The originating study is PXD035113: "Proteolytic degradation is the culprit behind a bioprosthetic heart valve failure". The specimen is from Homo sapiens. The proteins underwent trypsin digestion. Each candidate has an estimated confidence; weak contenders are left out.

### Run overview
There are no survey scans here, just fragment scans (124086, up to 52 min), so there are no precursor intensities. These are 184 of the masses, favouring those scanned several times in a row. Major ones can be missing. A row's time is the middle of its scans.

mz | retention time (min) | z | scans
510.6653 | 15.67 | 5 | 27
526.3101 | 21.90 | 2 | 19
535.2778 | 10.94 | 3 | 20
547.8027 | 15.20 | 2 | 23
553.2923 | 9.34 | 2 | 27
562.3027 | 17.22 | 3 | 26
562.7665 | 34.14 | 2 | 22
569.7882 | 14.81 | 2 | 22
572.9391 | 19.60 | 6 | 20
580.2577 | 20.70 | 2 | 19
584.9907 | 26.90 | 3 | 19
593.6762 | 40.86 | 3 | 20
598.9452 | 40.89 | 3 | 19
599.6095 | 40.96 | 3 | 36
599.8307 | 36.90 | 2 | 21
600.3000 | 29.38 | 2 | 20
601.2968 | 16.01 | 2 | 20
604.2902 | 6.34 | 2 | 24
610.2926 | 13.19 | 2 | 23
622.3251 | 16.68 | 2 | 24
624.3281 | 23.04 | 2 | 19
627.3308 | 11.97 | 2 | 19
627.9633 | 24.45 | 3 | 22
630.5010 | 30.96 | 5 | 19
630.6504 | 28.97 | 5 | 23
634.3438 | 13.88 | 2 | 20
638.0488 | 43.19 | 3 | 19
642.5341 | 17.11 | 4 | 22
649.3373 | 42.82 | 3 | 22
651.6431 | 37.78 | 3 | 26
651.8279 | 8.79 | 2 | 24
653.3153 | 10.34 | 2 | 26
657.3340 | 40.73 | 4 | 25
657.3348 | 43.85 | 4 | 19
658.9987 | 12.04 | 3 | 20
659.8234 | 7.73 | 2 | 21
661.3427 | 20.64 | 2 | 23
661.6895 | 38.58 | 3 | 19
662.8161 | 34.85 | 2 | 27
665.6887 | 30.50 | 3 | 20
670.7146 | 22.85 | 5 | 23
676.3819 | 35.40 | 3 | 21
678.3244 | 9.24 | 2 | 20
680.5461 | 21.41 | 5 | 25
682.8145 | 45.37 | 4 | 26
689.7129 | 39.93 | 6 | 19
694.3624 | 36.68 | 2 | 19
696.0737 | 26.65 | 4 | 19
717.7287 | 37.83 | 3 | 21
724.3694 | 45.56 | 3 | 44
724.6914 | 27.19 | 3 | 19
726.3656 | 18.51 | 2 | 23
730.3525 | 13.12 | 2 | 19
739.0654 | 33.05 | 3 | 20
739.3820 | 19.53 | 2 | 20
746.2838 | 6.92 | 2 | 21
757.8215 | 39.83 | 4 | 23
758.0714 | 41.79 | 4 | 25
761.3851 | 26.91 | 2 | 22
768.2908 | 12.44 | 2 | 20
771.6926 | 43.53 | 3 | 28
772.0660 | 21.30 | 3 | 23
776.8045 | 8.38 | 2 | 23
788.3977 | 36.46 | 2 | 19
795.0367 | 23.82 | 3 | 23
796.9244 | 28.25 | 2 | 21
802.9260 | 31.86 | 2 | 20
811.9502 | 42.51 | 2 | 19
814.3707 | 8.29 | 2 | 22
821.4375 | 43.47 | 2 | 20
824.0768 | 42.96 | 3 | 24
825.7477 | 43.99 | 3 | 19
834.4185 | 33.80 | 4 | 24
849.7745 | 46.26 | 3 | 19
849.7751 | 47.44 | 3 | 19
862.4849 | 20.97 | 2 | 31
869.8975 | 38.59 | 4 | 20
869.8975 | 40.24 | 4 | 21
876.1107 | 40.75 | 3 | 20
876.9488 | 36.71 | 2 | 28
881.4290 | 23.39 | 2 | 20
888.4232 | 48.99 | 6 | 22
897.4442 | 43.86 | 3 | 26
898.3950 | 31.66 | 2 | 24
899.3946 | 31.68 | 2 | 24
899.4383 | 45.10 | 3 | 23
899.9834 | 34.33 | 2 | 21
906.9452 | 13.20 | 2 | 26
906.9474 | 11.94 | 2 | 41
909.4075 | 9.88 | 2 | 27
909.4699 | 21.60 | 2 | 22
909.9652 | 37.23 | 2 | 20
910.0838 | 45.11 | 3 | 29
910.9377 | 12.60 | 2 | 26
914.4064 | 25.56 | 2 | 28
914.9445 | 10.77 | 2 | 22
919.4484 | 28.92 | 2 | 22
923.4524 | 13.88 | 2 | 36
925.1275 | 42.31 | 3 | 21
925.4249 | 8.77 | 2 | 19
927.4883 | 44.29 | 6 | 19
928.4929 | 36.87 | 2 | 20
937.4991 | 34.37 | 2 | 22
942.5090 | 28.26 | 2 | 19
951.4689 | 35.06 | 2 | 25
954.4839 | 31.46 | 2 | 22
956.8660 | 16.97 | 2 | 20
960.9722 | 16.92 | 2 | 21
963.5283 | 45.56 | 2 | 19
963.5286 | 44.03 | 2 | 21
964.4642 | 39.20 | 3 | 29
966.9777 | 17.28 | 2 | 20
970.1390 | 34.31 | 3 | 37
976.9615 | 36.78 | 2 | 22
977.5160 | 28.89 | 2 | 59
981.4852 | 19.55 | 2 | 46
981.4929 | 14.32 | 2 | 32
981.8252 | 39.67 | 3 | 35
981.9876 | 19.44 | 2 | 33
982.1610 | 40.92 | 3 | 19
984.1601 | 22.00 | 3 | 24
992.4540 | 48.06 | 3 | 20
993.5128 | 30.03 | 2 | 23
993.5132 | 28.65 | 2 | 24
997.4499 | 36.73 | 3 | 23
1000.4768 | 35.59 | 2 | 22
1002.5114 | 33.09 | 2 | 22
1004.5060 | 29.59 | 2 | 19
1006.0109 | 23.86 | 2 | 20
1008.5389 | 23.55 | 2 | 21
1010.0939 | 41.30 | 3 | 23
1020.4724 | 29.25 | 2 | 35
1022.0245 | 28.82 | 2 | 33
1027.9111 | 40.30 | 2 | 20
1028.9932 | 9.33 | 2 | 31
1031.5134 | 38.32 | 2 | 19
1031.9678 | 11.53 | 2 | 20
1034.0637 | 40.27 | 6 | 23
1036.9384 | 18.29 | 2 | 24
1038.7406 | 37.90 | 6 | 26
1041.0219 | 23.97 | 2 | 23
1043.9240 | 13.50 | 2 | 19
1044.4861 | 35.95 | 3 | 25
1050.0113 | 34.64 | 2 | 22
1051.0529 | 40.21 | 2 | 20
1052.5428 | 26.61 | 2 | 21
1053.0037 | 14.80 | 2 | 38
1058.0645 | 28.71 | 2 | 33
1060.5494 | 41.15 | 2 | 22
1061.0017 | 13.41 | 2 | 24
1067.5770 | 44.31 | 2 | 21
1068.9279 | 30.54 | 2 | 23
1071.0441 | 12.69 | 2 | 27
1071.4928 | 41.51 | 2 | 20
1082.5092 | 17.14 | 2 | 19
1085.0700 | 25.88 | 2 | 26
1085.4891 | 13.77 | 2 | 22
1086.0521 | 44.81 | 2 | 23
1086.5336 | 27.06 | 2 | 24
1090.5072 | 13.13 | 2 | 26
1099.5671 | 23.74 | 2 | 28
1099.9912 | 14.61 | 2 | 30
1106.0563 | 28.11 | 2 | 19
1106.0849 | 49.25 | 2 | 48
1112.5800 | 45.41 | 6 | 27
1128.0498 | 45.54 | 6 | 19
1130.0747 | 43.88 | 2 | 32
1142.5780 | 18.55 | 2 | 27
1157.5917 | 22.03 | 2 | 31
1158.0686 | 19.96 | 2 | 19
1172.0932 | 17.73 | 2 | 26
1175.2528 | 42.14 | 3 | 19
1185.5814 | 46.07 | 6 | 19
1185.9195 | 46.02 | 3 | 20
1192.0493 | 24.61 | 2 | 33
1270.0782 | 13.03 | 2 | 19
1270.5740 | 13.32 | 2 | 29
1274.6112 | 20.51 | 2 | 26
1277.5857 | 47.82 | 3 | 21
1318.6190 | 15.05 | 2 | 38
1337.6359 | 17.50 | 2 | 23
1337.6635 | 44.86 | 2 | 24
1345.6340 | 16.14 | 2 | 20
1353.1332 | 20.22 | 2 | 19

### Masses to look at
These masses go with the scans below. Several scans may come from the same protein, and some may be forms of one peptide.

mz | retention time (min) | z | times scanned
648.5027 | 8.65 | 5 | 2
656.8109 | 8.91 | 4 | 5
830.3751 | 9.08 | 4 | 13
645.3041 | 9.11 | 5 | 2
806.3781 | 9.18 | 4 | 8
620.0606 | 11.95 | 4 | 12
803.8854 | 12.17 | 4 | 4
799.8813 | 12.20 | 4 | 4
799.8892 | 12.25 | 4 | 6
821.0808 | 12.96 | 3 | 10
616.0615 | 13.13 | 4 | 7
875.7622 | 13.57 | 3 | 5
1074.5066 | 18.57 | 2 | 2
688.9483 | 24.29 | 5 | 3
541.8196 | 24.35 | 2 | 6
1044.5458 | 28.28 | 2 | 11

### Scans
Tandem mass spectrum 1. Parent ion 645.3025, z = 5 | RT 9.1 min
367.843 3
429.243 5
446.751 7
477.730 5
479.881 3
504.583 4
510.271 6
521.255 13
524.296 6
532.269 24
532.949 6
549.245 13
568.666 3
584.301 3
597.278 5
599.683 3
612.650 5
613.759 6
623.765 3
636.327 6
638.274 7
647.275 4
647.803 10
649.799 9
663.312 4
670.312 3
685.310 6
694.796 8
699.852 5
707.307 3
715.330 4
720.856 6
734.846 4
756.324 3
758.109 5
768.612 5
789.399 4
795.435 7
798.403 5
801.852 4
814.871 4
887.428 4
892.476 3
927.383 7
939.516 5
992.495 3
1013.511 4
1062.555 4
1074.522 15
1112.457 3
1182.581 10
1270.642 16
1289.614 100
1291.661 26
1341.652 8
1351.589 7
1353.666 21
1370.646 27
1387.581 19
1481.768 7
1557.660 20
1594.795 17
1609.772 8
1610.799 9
What each peak is: 429.243 (y5) | 446.751 (y10++) | 532.269 (y18+++) | 612.650 (y21+++) | 613.759 (b13-NH3++) | 720.856 (y16++) | 789.399 (y18-NH3++) | 795.435 (y9) | 892.476 (y10) | 1062.555 (y12) | 1112.457 (b12-NH3) | 1182.581 (y13-NH3) | 1387.581 (b15) | 1557.660 (b17) | 1594.795 (y18)
Suggested sequence: DGSP[Oxidation]GGKGDRGENGSP[Oxidation]GAPGAP[Oxidation]GHP[Oxidation]GPP[Oxidation]GPVGPAGK
P(correct): 15%
Next best: DGSP[Oxidation]GGKGDRGENGSP[Oxidation]GAP[Oxidation]GAPGHP[Oxidation]GPP[Oxidation]GPVGPAGK (confidence 10%); DGSP[Oxidation]GGKGDRGENGSPGAP[Oxidation]GAP[Oxidation]GHP[Oxidation]GPP[Oxidation]GPVGPAGK (confidence 5%); other (confidence 70%)
The peaks do not settle the modification site.

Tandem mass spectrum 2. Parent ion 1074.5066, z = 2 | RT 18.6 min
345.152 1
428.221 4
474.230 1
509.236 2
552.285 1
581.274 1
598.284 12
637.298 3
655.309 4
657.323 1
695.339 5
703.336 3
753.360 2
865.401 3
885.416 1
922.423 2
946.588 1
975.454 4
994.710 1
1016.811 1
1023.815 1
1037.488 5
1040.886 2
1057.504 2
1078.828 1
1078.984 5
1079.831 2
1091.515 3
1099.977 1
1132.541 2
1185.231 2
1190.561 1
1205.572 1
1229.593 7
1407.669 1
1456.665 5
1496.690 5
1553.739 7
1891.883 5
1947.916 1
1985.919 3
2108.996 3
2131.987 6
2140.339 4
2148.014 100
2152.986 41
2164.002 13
What each peak is: no ion series assigned
Suggested sequence: no reliable match

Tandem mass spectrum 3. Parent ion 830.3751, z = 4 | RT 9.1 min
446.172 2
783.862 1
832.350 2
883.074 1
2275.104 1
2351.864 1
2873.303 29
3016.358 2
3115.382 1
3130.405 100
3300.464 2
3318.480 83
What each peak is: 446.172 (b5) | 2873.303 (y31) | 3318.480 (precursor)
Suggested sequence: GM[Oxidation]PGSP[Oxidation]GGP[Oxidation]GSDGKP[Oxidation]GPP[Oxidation]GSQGESGRP[Oxidation]GP[Oxidation]PGPSGPR
P(correct): 5%
Next best: GM[Oxidation]PGSP[Oxidation]GGP[Oxidation]GSDGKP[Oxidation]GPPGSQGESGRP[Oxidation]GP[Oxidation]P[Oxidation]GPSGPR (confidence 5%); GM[Oxidation]PGSP[Oxidation]GGP[Oxidation]GSDGKP[Oxidation]GP[Oxidation]PGSQGESGRP[Oxidation]GPP[Oxidation]GPSGPR (confidence 5%); GM[Oxidation]PGSP[Oxidation]GGP[Oxidation]GSDGKP[Oxidation]GP[Oxidation]P[Oxidation]GSQGESGRP[Oxidation]GPPGPSGPR (confidence 5%); other (confidence 80%)
The peaks do not settle the modification site.

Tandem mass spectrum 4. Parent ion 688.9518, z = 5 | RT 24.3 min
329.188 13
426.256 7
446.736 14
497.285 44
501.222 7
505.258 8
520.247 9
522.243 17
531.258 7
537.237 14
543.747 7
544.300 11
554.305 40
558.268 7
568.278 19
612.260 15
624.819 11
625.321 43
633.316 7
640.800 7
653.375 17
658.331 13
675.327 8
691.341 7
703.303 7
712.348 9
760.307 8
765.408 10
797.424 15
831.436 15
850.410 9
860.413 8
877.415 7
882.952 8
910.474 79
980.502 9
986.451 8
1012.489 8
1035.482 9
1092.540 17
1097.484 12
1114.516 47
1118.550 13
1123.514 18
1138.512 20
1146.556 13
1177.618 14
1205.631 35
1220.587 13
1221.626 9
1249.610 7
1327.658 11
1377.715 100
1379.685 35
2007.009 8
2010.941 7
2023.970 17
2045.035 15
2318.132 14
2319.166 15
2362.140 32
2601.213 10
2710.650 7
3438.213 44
What each peak is: no ion series assigned
Suggested sequence: none found

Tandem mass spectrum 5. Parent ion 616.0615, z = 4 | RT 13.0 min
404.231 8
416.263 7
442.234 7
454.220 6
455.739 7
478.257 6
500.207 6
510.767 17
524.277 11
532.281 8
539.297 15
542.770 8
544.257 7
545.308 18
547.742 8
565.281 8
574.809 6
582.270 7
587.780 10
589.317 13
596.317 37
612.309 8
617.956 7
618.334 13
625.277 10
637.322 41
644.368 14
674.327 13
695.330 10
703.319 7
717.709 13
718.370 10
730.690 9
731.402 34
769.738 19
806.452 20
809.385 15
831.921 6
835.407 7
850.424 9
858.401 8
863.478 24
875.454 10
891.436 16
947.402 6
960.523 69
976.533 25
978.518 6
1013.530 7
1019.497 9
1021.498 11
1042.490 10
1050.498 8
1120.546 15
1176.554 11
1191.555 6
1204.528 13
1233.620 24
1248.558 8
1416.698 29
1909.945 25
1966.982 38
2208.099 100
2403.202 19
What each peak is: 442.234 (y4) | 539.297 (y5) | 596.317 (y6) | 612.309 (y13-H2O++) | 637.322 (y20+++) | 730.690 (b25+++) | 806.452 (y8) | 850.424 (y18++) | 863.478 (y9) | 960.523 (y10) | 1909.945 (y20) | 1966.982 (y21) | 2208.099 (y24)
Suggested sequence: GPVGPSGPP[Oxidation]GKDGTSGHPGPIGPP[Oxidation]GPR
P(correct): 25%
Next best: other (confidence 75%)

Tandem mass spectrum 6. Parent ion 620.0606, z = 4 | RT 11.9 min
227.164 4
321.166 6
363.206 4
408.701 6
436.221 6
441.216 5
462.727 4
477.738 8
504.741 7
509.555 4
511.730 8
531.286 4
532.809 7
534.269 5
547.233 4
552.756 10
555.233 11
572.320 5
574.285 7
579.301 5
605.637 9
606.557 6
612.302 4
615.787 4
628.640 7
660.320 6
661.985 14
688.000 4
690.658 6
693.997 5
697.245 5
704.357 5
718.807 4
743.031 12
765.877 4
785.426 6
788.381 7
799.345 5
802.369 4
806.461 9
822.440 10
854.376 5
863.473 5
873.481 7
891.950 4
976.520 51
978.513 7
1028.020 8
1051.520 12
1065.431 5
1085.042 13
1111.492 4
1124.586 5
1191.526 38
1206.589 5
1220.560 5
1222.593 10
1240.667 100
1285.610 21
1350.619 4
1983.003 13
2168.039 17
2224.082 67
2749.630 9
What each peak is: 534.269 (b7-H2O) | 690.658 (y22+++) | 765.877 (y16++) | 806.461 (y8) | 863.473 (y9) | 976.520 (y10) | 1983.003 (y21) | 2224.082 (y24)
Suggested sequence: GPVGPSGPP[Oxidation]GKDGTSGHP[Oxidation]GPIGPP[Oxidation]GPR
P(correct): 25%
Next best: other (confidence 75%)

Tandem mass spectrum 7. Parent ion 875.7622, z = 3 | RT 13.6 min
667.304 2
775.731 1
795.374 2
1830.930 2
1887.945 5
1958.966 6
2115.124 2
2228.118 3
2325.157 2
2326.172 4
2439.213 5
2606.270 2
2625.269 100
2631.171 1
What each peak is: 667.304 (b8) | 795.374 (b10) | 1830.930 (y20) | 1887.945 (y21) | 1958.966 (y22) | 2228.118 (y25) | 2325.157 (y26) | 2326.172 (y26 isotope) | 2439.213 (y28) | 2625.269 (precursor)
Suggested sequence: GEGGPP[Oxidation]GVAGPP[Oxidation]GGSGPAGPP[Oxidation]GPQGVKGER
P(correct): 25%
Next best: other (confidence 75%)

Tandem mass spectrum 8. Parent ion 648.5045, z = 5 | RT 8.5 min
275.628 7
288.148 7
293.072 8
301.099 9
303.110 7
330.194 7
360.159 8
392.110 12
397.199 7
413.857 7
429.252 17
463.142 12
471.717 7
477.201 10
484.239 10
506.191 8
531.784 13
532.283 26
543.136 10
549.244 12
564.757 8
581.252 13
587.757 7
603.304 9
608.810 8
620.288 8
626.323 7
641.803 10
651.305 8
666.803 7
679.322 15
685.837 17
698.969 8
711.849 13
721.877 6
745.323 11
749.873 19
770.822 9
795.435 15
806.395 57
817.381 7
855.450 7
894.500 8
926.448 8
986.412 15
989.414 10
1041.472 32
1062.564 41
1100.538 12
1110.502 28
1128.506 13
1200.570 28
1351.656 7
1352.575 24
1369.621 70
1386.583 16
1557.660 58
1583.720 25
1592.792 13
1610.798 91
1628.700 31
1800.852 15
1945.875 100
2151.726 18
What each peak is: 429.252 (y5) | 531.784 (y12++) | 549.244 (int(P[Oxidation]GAP[Oxidation]GH)) | 581.252 (b19+++) | 770.822 (b17-NH3++) | 795.435 (y9) | 926.448 (y21++) | 1062.564 (y12) | 1557.660 (b17) | 1610.798 (y18) | 1628.700 (b18)
Suggested sequence: DGSP[Oxidation]GGKGDRGENGSP[Oxidation]GAP[Oxidation]GAP[Oxidation]GHP[Oxidation]GPP[Oxidation]GPVGPAGK
P(correct): 25%
Next best: other (confidence 75%)

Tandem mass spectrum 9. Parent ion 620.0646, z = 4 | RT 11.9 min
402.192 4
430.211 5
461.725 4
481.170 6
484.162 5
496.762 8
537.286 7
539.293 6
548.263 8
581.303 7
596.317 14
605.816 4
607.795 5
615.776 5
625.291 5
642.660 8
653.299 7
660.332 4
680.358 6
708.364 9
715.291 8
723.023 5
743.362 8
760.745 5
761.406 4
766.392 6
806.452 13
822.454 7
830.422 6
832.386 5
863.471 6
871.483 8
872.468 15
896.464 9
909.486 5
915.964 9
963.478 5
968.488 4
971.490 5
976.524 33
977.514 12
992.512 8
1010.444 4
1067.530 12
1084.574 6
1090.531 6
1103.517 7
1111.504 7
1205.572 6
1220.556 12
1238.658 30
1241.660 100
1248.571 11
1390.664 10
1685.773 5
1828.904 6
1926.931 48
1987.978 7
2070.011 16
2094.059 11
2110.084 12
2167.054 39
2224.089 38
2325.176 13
What each peak is: 539.293 (y5) | 596.317 (y6) | 642.660 (y20+++) | 708.364 (y15++) | 723.023 (y23+++) | 806.452 (y8) | 863.471 (y9) | 963.478 (y20++) | 976.524 (y10) | 1103.517 (b25++) | 1828.904 (y19) | 2070.011 (y22) | 2167.054 (y23) | 2224.089 (y24)
Suggested sequence: GPVGPSGPP[Oxidation]GKDGTSGHP[Oxidation]GPIGPP[Oxidation]GPR
P(correct): 35%
Next best: other (confidence 65%)

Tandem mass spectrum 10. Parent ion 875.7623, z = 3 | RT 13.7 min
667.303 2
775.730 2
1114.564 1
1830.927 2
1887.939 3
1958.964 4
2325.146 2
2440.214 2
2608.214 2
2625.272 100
What each peak is: 667.303 (b8) | 1114.564 (y25++) | 1830.927 (y20) | 1887.939 (y21) | 1958.964 (y22) | 2325.146 (y26) | 2625.272 (precursor)
Suggested sequence: GEGGPP[Oxidation]GVAGPP[Oxidation]GGSGPAGPP[Oxidation]GPQGVKGER
P(correct): 25%
Next best: other (confidence 75%)

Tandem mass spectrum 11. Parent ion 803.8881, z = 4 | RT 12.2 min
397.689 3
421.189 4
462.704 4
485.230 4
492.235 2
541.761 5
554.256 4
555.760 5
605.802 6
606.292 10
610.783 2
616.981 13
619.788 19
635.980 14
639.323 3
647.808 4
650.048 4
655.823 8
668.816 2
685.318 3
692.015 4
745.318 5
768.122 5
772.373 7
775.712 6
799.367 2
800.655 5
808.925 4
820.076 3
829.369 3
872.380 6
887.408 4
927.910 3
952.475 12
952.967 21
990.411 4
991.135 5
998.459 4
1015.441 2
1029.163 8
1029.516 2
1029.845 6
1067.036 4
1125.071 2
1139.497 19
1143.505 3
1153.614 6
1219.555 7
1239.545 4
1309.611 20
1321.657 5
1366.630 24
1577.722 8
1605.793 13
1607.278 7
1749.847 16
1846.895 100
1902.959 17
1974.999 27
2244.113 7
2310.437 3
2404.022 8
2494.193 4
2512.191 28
What each peak is: 605.802 (y12++) | 610.783 (b14-H2O++) | 619.788 (b14++) | 692.015 (y23+++) | 799.367 (b9) | 952.475 (y21++) | 991.135 (y33+++) | 1139.497 (b13) | 1143.505 (b27++) | 1153.614 (y11) | 1309.611 (b15) | 1366.630 (b16) | 1749.847 (y19) | 1846.895 (y20) | 1974.999 (y22) | 2244.113 (y25)
Suggested sequence: GAP[Oxidation]GEKGEGGP[Oxidation]P[Oxidation]GVAGPP[Oxidation]GGSGPAGP[Oxidation]P[Oxidation]GPQGVKGER
P(correct): 15%
Next best: GAP[Oxidation]GEKGEGGP[Oxidation]P[Oxidation]GVAGPP[Oxidation]GGSGPAGPP[Oxidation]GP[Oxidation]QGVKGER (confidence 15%); other (confidence 70%)
The peaks do not settle the modification site.

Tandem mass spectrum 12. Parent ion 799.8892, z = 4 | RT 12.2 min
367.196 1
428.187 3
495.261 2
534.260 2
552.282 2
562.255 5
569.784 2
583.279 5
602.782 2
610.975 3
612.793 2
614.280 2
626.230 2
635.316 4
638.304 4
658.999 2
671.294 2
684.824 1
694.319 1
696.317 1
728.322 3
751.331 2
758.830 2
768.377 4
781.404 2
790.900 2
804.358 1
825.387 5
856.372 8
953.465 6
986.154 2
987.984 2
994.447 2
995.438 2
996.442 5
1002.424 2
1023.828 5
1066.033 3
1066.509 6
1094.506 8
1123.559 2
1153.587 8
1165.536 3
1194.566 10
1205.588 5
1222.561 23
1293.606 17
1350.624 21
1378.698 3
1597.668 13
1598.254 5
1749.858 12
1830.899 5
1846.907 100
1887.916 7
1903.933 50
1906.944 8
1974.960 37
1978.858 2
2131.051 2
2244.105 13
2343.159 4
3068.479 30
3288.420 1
What each peak is: 367.196 (int(PP[Oxidation]GV)) | 552.282 (int(P[Oxidation]GPQGV)) | 562.255 (b13++) | 602.782 (b14-H2O++) | 614.280 (int(P[Oxidation]GEKGE)) | 635.316 (y21+++) | 638.304 (b15-H2O++) | 658.999 (y22+++) | 781.404 (y17-H2O++) | 856.372 (b10) | 987.984 (y22++) | 1066.033 (y24++) | 1153.587 (y11) | 1222.561 (b14) | 1293.606 (b15) | 1350.624 (b16) | 1378.698 (y14) | 1749.858 (y19) | 1846.907 (y20) | 1903.933 (y21) | 1974.960 (y22) | 2131.051 (y24) | 2244.105 (y25) | 3068.479 (y34)
Suggested sequence: GAP[Oxidation]GEKGEGGPP[Oxidation]GVAGPP[Oxidation]GGSGPAGP[Oxidation]P[Oxidation]GPQGVKGER
P(correct): 15%
Next best: GAP[Oxidation]GEKGEGGPP[Oxidation]GVAGPP[Oxidation]GGSGPAGPP[Oxidation]GP[Oxidation]QGVKGER (confidence 15%); other (confidence 70%)
The peaks do not settle the modification site.

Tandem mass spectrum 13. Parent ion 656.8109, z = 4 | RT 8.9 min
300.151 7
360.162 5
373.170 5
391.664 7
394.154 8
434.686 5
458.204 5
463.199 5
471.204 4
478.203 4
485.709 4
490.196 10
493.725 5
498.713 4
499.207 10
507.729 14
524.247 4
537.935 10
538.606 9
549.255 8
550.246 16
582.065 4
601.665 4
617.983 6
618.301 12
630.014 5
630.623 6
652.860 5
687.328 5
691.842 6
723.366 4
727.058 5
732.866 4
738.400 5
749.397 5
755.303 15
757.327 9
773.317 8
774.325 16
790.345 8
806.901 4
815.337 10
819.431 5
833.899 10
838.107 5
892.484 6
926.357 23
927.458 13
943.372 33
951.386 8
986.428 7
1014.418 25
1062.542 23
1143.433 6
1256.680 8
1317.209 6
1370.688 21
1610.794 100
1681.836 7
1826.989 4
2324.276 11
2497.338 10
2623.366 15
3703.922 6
What each peak is: 434.686 (b9-H2O++) | 463.199 (b10-H2O++) | 478.203 (int(P[Oxidation]GHP[Oxidation]G)) | 498.713 (b11-H2O++) | 499.207 (b11-NH3++) | 617.983 (y21+++) | 755.303 (b8-H2O) | 773.317 (b8) | 892.484 (y10) | 926.357 (b10-NH3) | 943.372 (b10) | 986.428 (a11) | 1014.418 (b11) | 1062.542 (y12) | 1610.794 (y18) | 1681.836 (y19)
Suggested sequence: GDRGENGSP[Oxidation]GAP[Oxidation]GAP[Oxidation]GHP[Oxidation]GPP[Oxidation]GPVGPAGK
P(correct): 30%
Next best: other (confidence 70%)

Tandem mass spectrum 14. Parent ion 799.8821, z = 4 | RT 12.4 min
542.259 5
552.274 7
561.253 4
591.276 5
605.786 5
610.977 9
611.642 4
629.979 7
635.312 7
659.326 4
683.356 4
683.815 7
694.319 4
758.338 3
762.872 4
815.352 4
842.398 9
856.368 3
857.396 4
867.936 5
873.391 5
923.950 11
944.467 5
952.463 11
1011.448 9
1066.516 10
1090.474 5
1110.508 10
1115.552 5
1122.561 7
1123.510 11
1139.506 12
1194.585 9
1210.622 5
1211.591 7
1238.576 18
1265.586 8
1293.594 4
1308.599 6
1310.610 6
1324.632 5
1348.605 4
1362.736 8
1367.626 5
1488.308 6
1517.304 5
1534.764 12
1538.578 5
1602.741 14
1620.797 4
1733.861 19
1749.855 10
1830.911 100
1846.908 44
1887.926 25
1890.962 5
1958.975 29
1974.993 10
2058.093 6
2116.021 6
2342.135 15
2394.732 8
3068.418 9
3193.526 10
What each peak is: no ion series assigned
Suggested sequence: unassigned

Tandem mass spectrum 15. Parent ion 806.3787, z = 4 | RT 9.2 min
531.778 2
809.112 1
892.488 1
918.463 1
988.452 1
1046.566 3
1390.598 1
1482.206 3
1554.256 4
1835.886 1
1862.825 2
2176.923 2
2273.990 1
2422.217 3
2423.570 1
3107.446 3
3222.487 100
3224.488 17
What each peak is: 531.778 (y12++) | 892.488 (y10) | 918.463 (y21++) | 988.452 (y33+++) | 1482.206 (y33++) | 1554.256 (y35++) | 1835.886 (y21) | 2273.990 (b25) | 3107.446 (y35) | 3222.487 (precursor)
Suggested sequence: DGSP[Oxidation]GGKGDRGENGSP[Oxidation]GAPGAP[Oxidation]GHP[Oxidation]GPP[Oxidation]GPVGPAGK
P(correct): 15%
Next best: DGSP[Oxidation]GGKGDRGENGSP[Oxidation]GAP[Oxidation]GAP[Oxidation]GHPGP[Oxidation]PGPVGPAGK (confidence 10%); DGSP[Oxidation]GGKGDRGENGSP[Oxidation]GAP[Oxidation]GAP[Oxidation]GHP[Oxidation]GPPGPVGPAGK (confidence 5%); other (confidence 70%)
The peaks do not settle the modification site.

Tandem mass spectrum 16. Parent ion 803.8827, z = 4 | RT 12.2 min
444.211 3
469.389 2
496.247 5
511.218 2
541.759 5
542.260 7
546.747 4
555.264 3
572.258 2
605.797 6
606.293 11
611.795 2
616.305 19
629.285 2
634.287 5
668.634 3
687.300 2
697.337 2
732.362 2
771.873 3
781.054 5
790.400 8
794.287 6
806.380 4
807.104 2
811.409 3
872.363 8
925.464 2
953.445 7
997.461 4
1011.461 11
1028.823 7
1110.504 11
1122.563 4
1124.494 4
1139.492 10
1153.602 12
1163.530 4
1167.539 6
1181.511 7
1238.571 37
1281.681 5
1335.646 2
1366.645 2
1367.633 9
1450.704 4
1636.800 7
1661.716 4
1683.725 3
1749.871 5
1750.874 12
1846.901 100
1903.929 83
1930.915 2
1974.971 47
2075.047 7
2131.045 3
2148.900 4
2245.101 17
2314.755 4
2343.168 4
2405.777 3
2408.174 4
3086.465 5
What each peak is: 444.211 (int(EKGE)) | 616.305 (y20+++) | 771.873 (y34++++) | 790.400 (y17++) | 1028.823 (y34+++) | 1122.563 (y25++) | 1139.492 (b13) | 1153.602 (y11) | 1163.530 (b28-NH3++) | 1238.571 (b14) | 1366.645 (b16) | 1636.800 (y18) | 1749.871 (y19) | 1846.901 (y20) | 1903.929 (y21) | 1974.971 (y22) | 2131.045 (y24)
Suggested sequence: GAP[Oxidation]GEKGEGGP[Oxidation]P[Oxidation]GVAGPP[Oxidation]GGSGPAGP[Oxidation]P[Oxidation]GPQGVKGER
P(correct): 20%
Next best: GAP[Oxidation]GEKGEGGP[Oxidation]P[Oxidation]GVAGPP[Oxidation]GGSGPAGPP[Oxidation]GP[Oxidation]QGVKGER (confidence 20%); other (confidence 60%)
The peaks do not settle the modification site.

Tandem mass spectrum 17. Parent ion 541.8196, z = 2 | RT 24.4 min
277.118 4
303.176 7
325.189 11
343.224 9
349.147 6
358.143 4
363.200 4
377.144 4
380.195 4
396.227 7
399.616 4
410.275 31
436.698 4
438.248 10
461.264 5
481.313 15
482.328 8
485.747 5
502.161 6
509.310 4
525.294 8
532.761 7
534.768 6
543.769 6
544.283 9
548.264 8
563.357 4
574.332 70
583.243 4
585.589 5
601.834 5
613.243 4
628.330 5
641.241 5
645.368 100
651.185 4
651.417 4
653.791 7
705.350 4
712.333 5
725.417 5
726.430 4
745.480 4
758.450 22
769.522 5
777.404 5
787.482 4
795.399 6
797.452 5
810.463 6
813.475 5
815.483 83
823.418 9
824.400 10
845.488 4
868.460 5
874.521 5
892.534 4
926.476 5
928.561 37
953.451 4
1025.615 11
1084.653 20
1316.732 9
What each peak is: 303.176 (y3) | 325.189 (b4) | 481.313 (a6) | 509.310 (b6) | 574.332 (y6) | 645.368 (y7) | 758.450 (y8) | 797.452 (y9-H2O) | 815.483 (y9) | 928.561 (y10) | 1025.615 (y11)
Suggested sequence: GPLGIAGITGAR
P(correct): 99%

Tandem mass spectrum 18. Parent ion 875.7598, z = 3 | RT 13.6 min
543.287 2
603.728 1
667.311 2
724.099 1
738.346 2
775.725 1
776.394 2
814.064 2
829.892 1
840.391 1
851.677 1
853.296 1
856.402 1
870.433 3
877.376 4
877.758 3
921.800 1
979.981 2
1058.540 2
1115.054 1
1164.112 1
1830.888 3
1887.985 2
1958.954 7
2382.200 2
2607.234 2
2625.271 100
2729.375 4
What each peak is: no ion series assigned
Suggested sequence: unidentified

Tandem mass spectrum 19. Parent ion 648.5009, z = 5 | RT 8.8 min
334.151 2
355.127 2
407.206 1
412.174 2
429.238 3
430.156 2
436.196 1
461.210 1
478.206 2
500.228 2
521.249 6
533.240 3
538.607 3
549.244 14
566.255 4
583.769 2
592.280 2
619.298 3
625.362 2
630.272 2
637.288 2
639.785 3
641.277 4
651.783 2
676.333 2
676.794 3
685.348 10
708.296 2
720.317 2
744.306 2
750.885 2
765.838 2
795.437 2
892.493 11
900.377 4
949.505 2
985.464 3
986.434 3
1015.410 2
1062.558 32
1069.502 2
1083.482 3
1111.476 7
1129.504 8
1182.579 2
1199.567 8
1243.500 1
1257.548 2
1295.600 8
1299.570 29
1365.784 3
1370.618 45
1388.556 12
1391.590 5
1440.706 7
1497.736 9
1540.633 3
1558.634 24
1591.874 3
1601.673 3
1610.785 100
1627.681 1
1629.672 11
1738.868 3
What each peak is: 334.151 (b11+++) | 355.127 (b4-H2O) | 429.238 (y5) | 430.156 (b5) | 478.206 (int(P[Oxidation]GHP[Oxidation]G)) | 549.244 (int(P[Oxidation]GAP[Oxidation]GH)) | 625.362 (y7) | 685.348 (y15++) | 795.437 (y9) | 892.493 (y10) | 949.505 (y11) | 1062.558 (y12) | 1111.476 (b12-H2O) | 1129.504 (b12) | 1182.579 (y13-NH3) | 1440.706 (y16) | 1497.736 (y17) | 1540.633 (b17-NH3) | 1610.785 (y18) | 1738.868 (y20)
Suggested sequence: DGSP[Oxidation]GGKGDRGENGSP[Oxidation]GAP[Oxidation]GAP[Oxidation]GHP[Oxidation]GPP[Oxidation]GPVGPAGK
P(correct): 40%
Next best: other (confidence 60%)

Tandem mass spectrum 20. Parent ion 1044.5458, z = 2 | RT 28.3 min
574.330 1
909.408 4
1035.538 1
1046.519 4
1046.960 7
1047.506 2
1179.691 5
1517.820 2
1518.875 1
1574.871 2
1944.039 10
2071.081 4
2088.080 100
What each peak is: 574.330 (y6) | 909.408 (b11) | 1035.538 (precursor-H2O++) | 1179.691 (y13) | 1574.871 (y18) | 1944.039 (y22) | 2088.080 (precursor)
Suggested sequence: GSP[Oxidation]GAQGPP[Oxidation]GAPGPLGIAGITGAR
P(correct): 35%
Next best: other (confidence 65%)

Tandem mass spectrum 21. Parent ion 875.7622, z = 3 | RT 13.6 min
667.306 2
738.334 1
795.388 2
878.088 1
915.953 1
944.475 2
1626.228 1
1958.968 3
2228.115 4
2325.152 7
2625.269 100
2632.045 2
What each peak is: 667.306 (b8) | 738.334 (b9) | 915.953 (y20++) | 944.475 (y21++) | 1958.968 (y22) | 2228.115 (y25) | 2325.152 (y26) | 2625.269 (precursor)
Suggested sequence: GEGGPP[Oxidation]GVAGPP[Oxidation]GGSGPAGPP[Oxidation]GPQGVKGER
P(correct): 25%
Next best: other (confidence 75%)

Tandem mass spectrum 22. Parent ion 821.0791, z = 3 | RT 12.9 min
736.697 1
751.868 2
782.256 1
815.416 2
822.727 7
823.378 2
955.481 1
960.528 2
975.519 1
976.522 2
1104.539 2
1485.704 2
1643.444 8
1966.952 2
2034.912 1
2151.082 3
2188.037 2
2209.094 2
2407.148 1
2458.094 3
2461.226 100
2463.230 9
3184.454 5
What each peak is: no ion series assigned
Suggested sequence: no peptide assigned

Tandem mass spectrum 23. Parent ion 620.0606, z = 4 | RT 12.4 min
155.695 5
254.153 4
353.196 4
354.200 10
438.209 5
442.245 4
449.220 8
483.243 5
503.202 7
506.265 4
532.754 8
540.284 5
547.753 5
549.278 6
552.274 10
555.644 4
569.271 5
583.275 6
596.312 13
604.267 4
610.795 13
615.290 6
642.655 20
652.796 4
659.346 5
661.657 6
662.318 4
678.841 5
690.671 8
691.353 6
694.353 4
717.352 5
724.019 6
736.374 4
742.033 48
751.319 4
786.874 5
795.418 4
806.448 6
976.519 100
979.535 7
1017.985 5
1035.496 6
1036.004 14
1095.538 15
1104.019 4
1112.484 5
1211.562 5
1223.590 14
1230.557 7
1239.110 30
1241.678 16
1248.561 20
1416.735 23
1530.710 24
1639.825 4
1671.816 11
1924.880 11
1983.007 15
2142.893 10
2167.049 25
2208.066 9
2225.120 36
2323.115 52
What each peak is: 254.153 (b3) | 442.245 (y4) | 552.274 (b7) | 596.312 (y6) | 610.795 (b14++) | 642.655 (y20+++) | 661.657 (y21+++) | 690.671 (y22+++) | 742.033 (y24+++) | 806.448 (y8) | 976.519 (y10) | 1035.496 (y22++) | 1036.004 (y22++ isotope) | 1104.019 (y24-NH3++) | 1239.110 (precursor++) | 1530.710 (y16) | 2167.049 (y23) | 2323.115 (y25)
Suggested sequence: GPVGPSGPP[Oxidation]GKDGTSGHP[Oxidation]GPIGPP[Oxidation]GPR
P(correct): 65%
Next best: other (confidence 35%)

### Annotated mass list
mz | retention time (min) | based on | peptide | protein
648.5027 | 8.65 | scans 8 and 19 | DGSP[Oxidation]GGKGDRGENGSP[Oxidation]GAP[Oxidation]GAP[Oxidation]GHP[Oxidation]GPP[Oxidation]GPVGPAGK (only a guess) | COL3A1, if the peptide is right
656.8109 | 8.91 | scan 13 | GDRGENGSP[Oxidation]GAP[Oxidation]GAP[Oxidation]GHP[Oxidation]GPP[Oxidation]GPVGPAGK (only a guess) | COL3A1, if the peptide is right
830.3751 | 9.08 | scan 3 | GM[Oxidation]PGSP[Oxidation]GGP[Oxidation]GSDGKP[Oxidation]GPP[Oxidation]GSQGESGRP[Oxidation]GP[Oxidation]PGPSGPR (only a guess) | COL3A1, if the peptide is right
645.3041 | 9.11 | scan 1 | DGSP[Oxidation]GGKGDRGENGSP[Oxidation]GAPGAP[Oxidation]GHP[Oxidation]GPP[Oxidation]GPVGPAGK (only a guess) | COL3A1, if the peptide is right
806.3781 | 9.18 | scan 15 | DGSP[Oxidation]GGKGDRGENGSP[Oxidation]GAPGAP[Oxidation]GHP[Oxidation]GPP[Oxidation]GPVGPAGK (only a guess) | COL3A1, if the peptide is right
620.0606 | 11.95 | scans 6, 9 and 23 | GPVGPSGPP[Oxidation]GKDGTSGHP[Oxidation]GPIGPP[Oxidation]GPR (uncertain) | COL3A1, if the peptide is right
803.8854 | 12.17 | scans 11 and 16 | GAP[Oxidation]GEKGEGGP[Oxidation]P[Oxidation]GVAGPP[Oxidation]GGSGPAGP[Oxidation]P[Oxidation]GPQGVKGER (only a guess) | COL3A1, if the peptide is right
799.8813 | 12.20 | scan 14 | unlabelled | -
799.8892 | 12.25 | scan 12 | GAP[Oxidation]GEKGEGGPP[Oxidation]GVAGPP[Oxidation]GGSGPAGP[Oxidation]P[Oxidation]GPQGVKGER (only a guess) | COL3A1, if the peptide is right
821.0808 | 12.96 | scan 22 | unlabelled | -
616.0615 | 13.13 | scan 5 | GPVGPSGPP[Oxidation]GKDGTSGHPGPIGPP[Oxidation]GPR (only a guess) | COL3A1, if the peptide is right
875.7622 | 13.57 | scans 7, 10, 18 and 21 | GEGGPP[Oxidation]GVAGPP[Oxidation]GGSGPAGPP[Oxidation]GPQGVKGER (only a guess) | COL3A1, if the peptide is right
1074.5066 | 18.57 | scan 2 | unlabelled | -
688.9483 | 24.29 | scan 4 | unlabelled | -
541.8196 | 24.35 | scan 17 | GPLGIAGITGAR | COL3A1
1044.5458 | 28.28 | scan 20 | GSP[Oxidation]GAQGPP[Oxidation]GAPGPLGIAGITGAR (only a guess) | COL3A1, if the peptide is right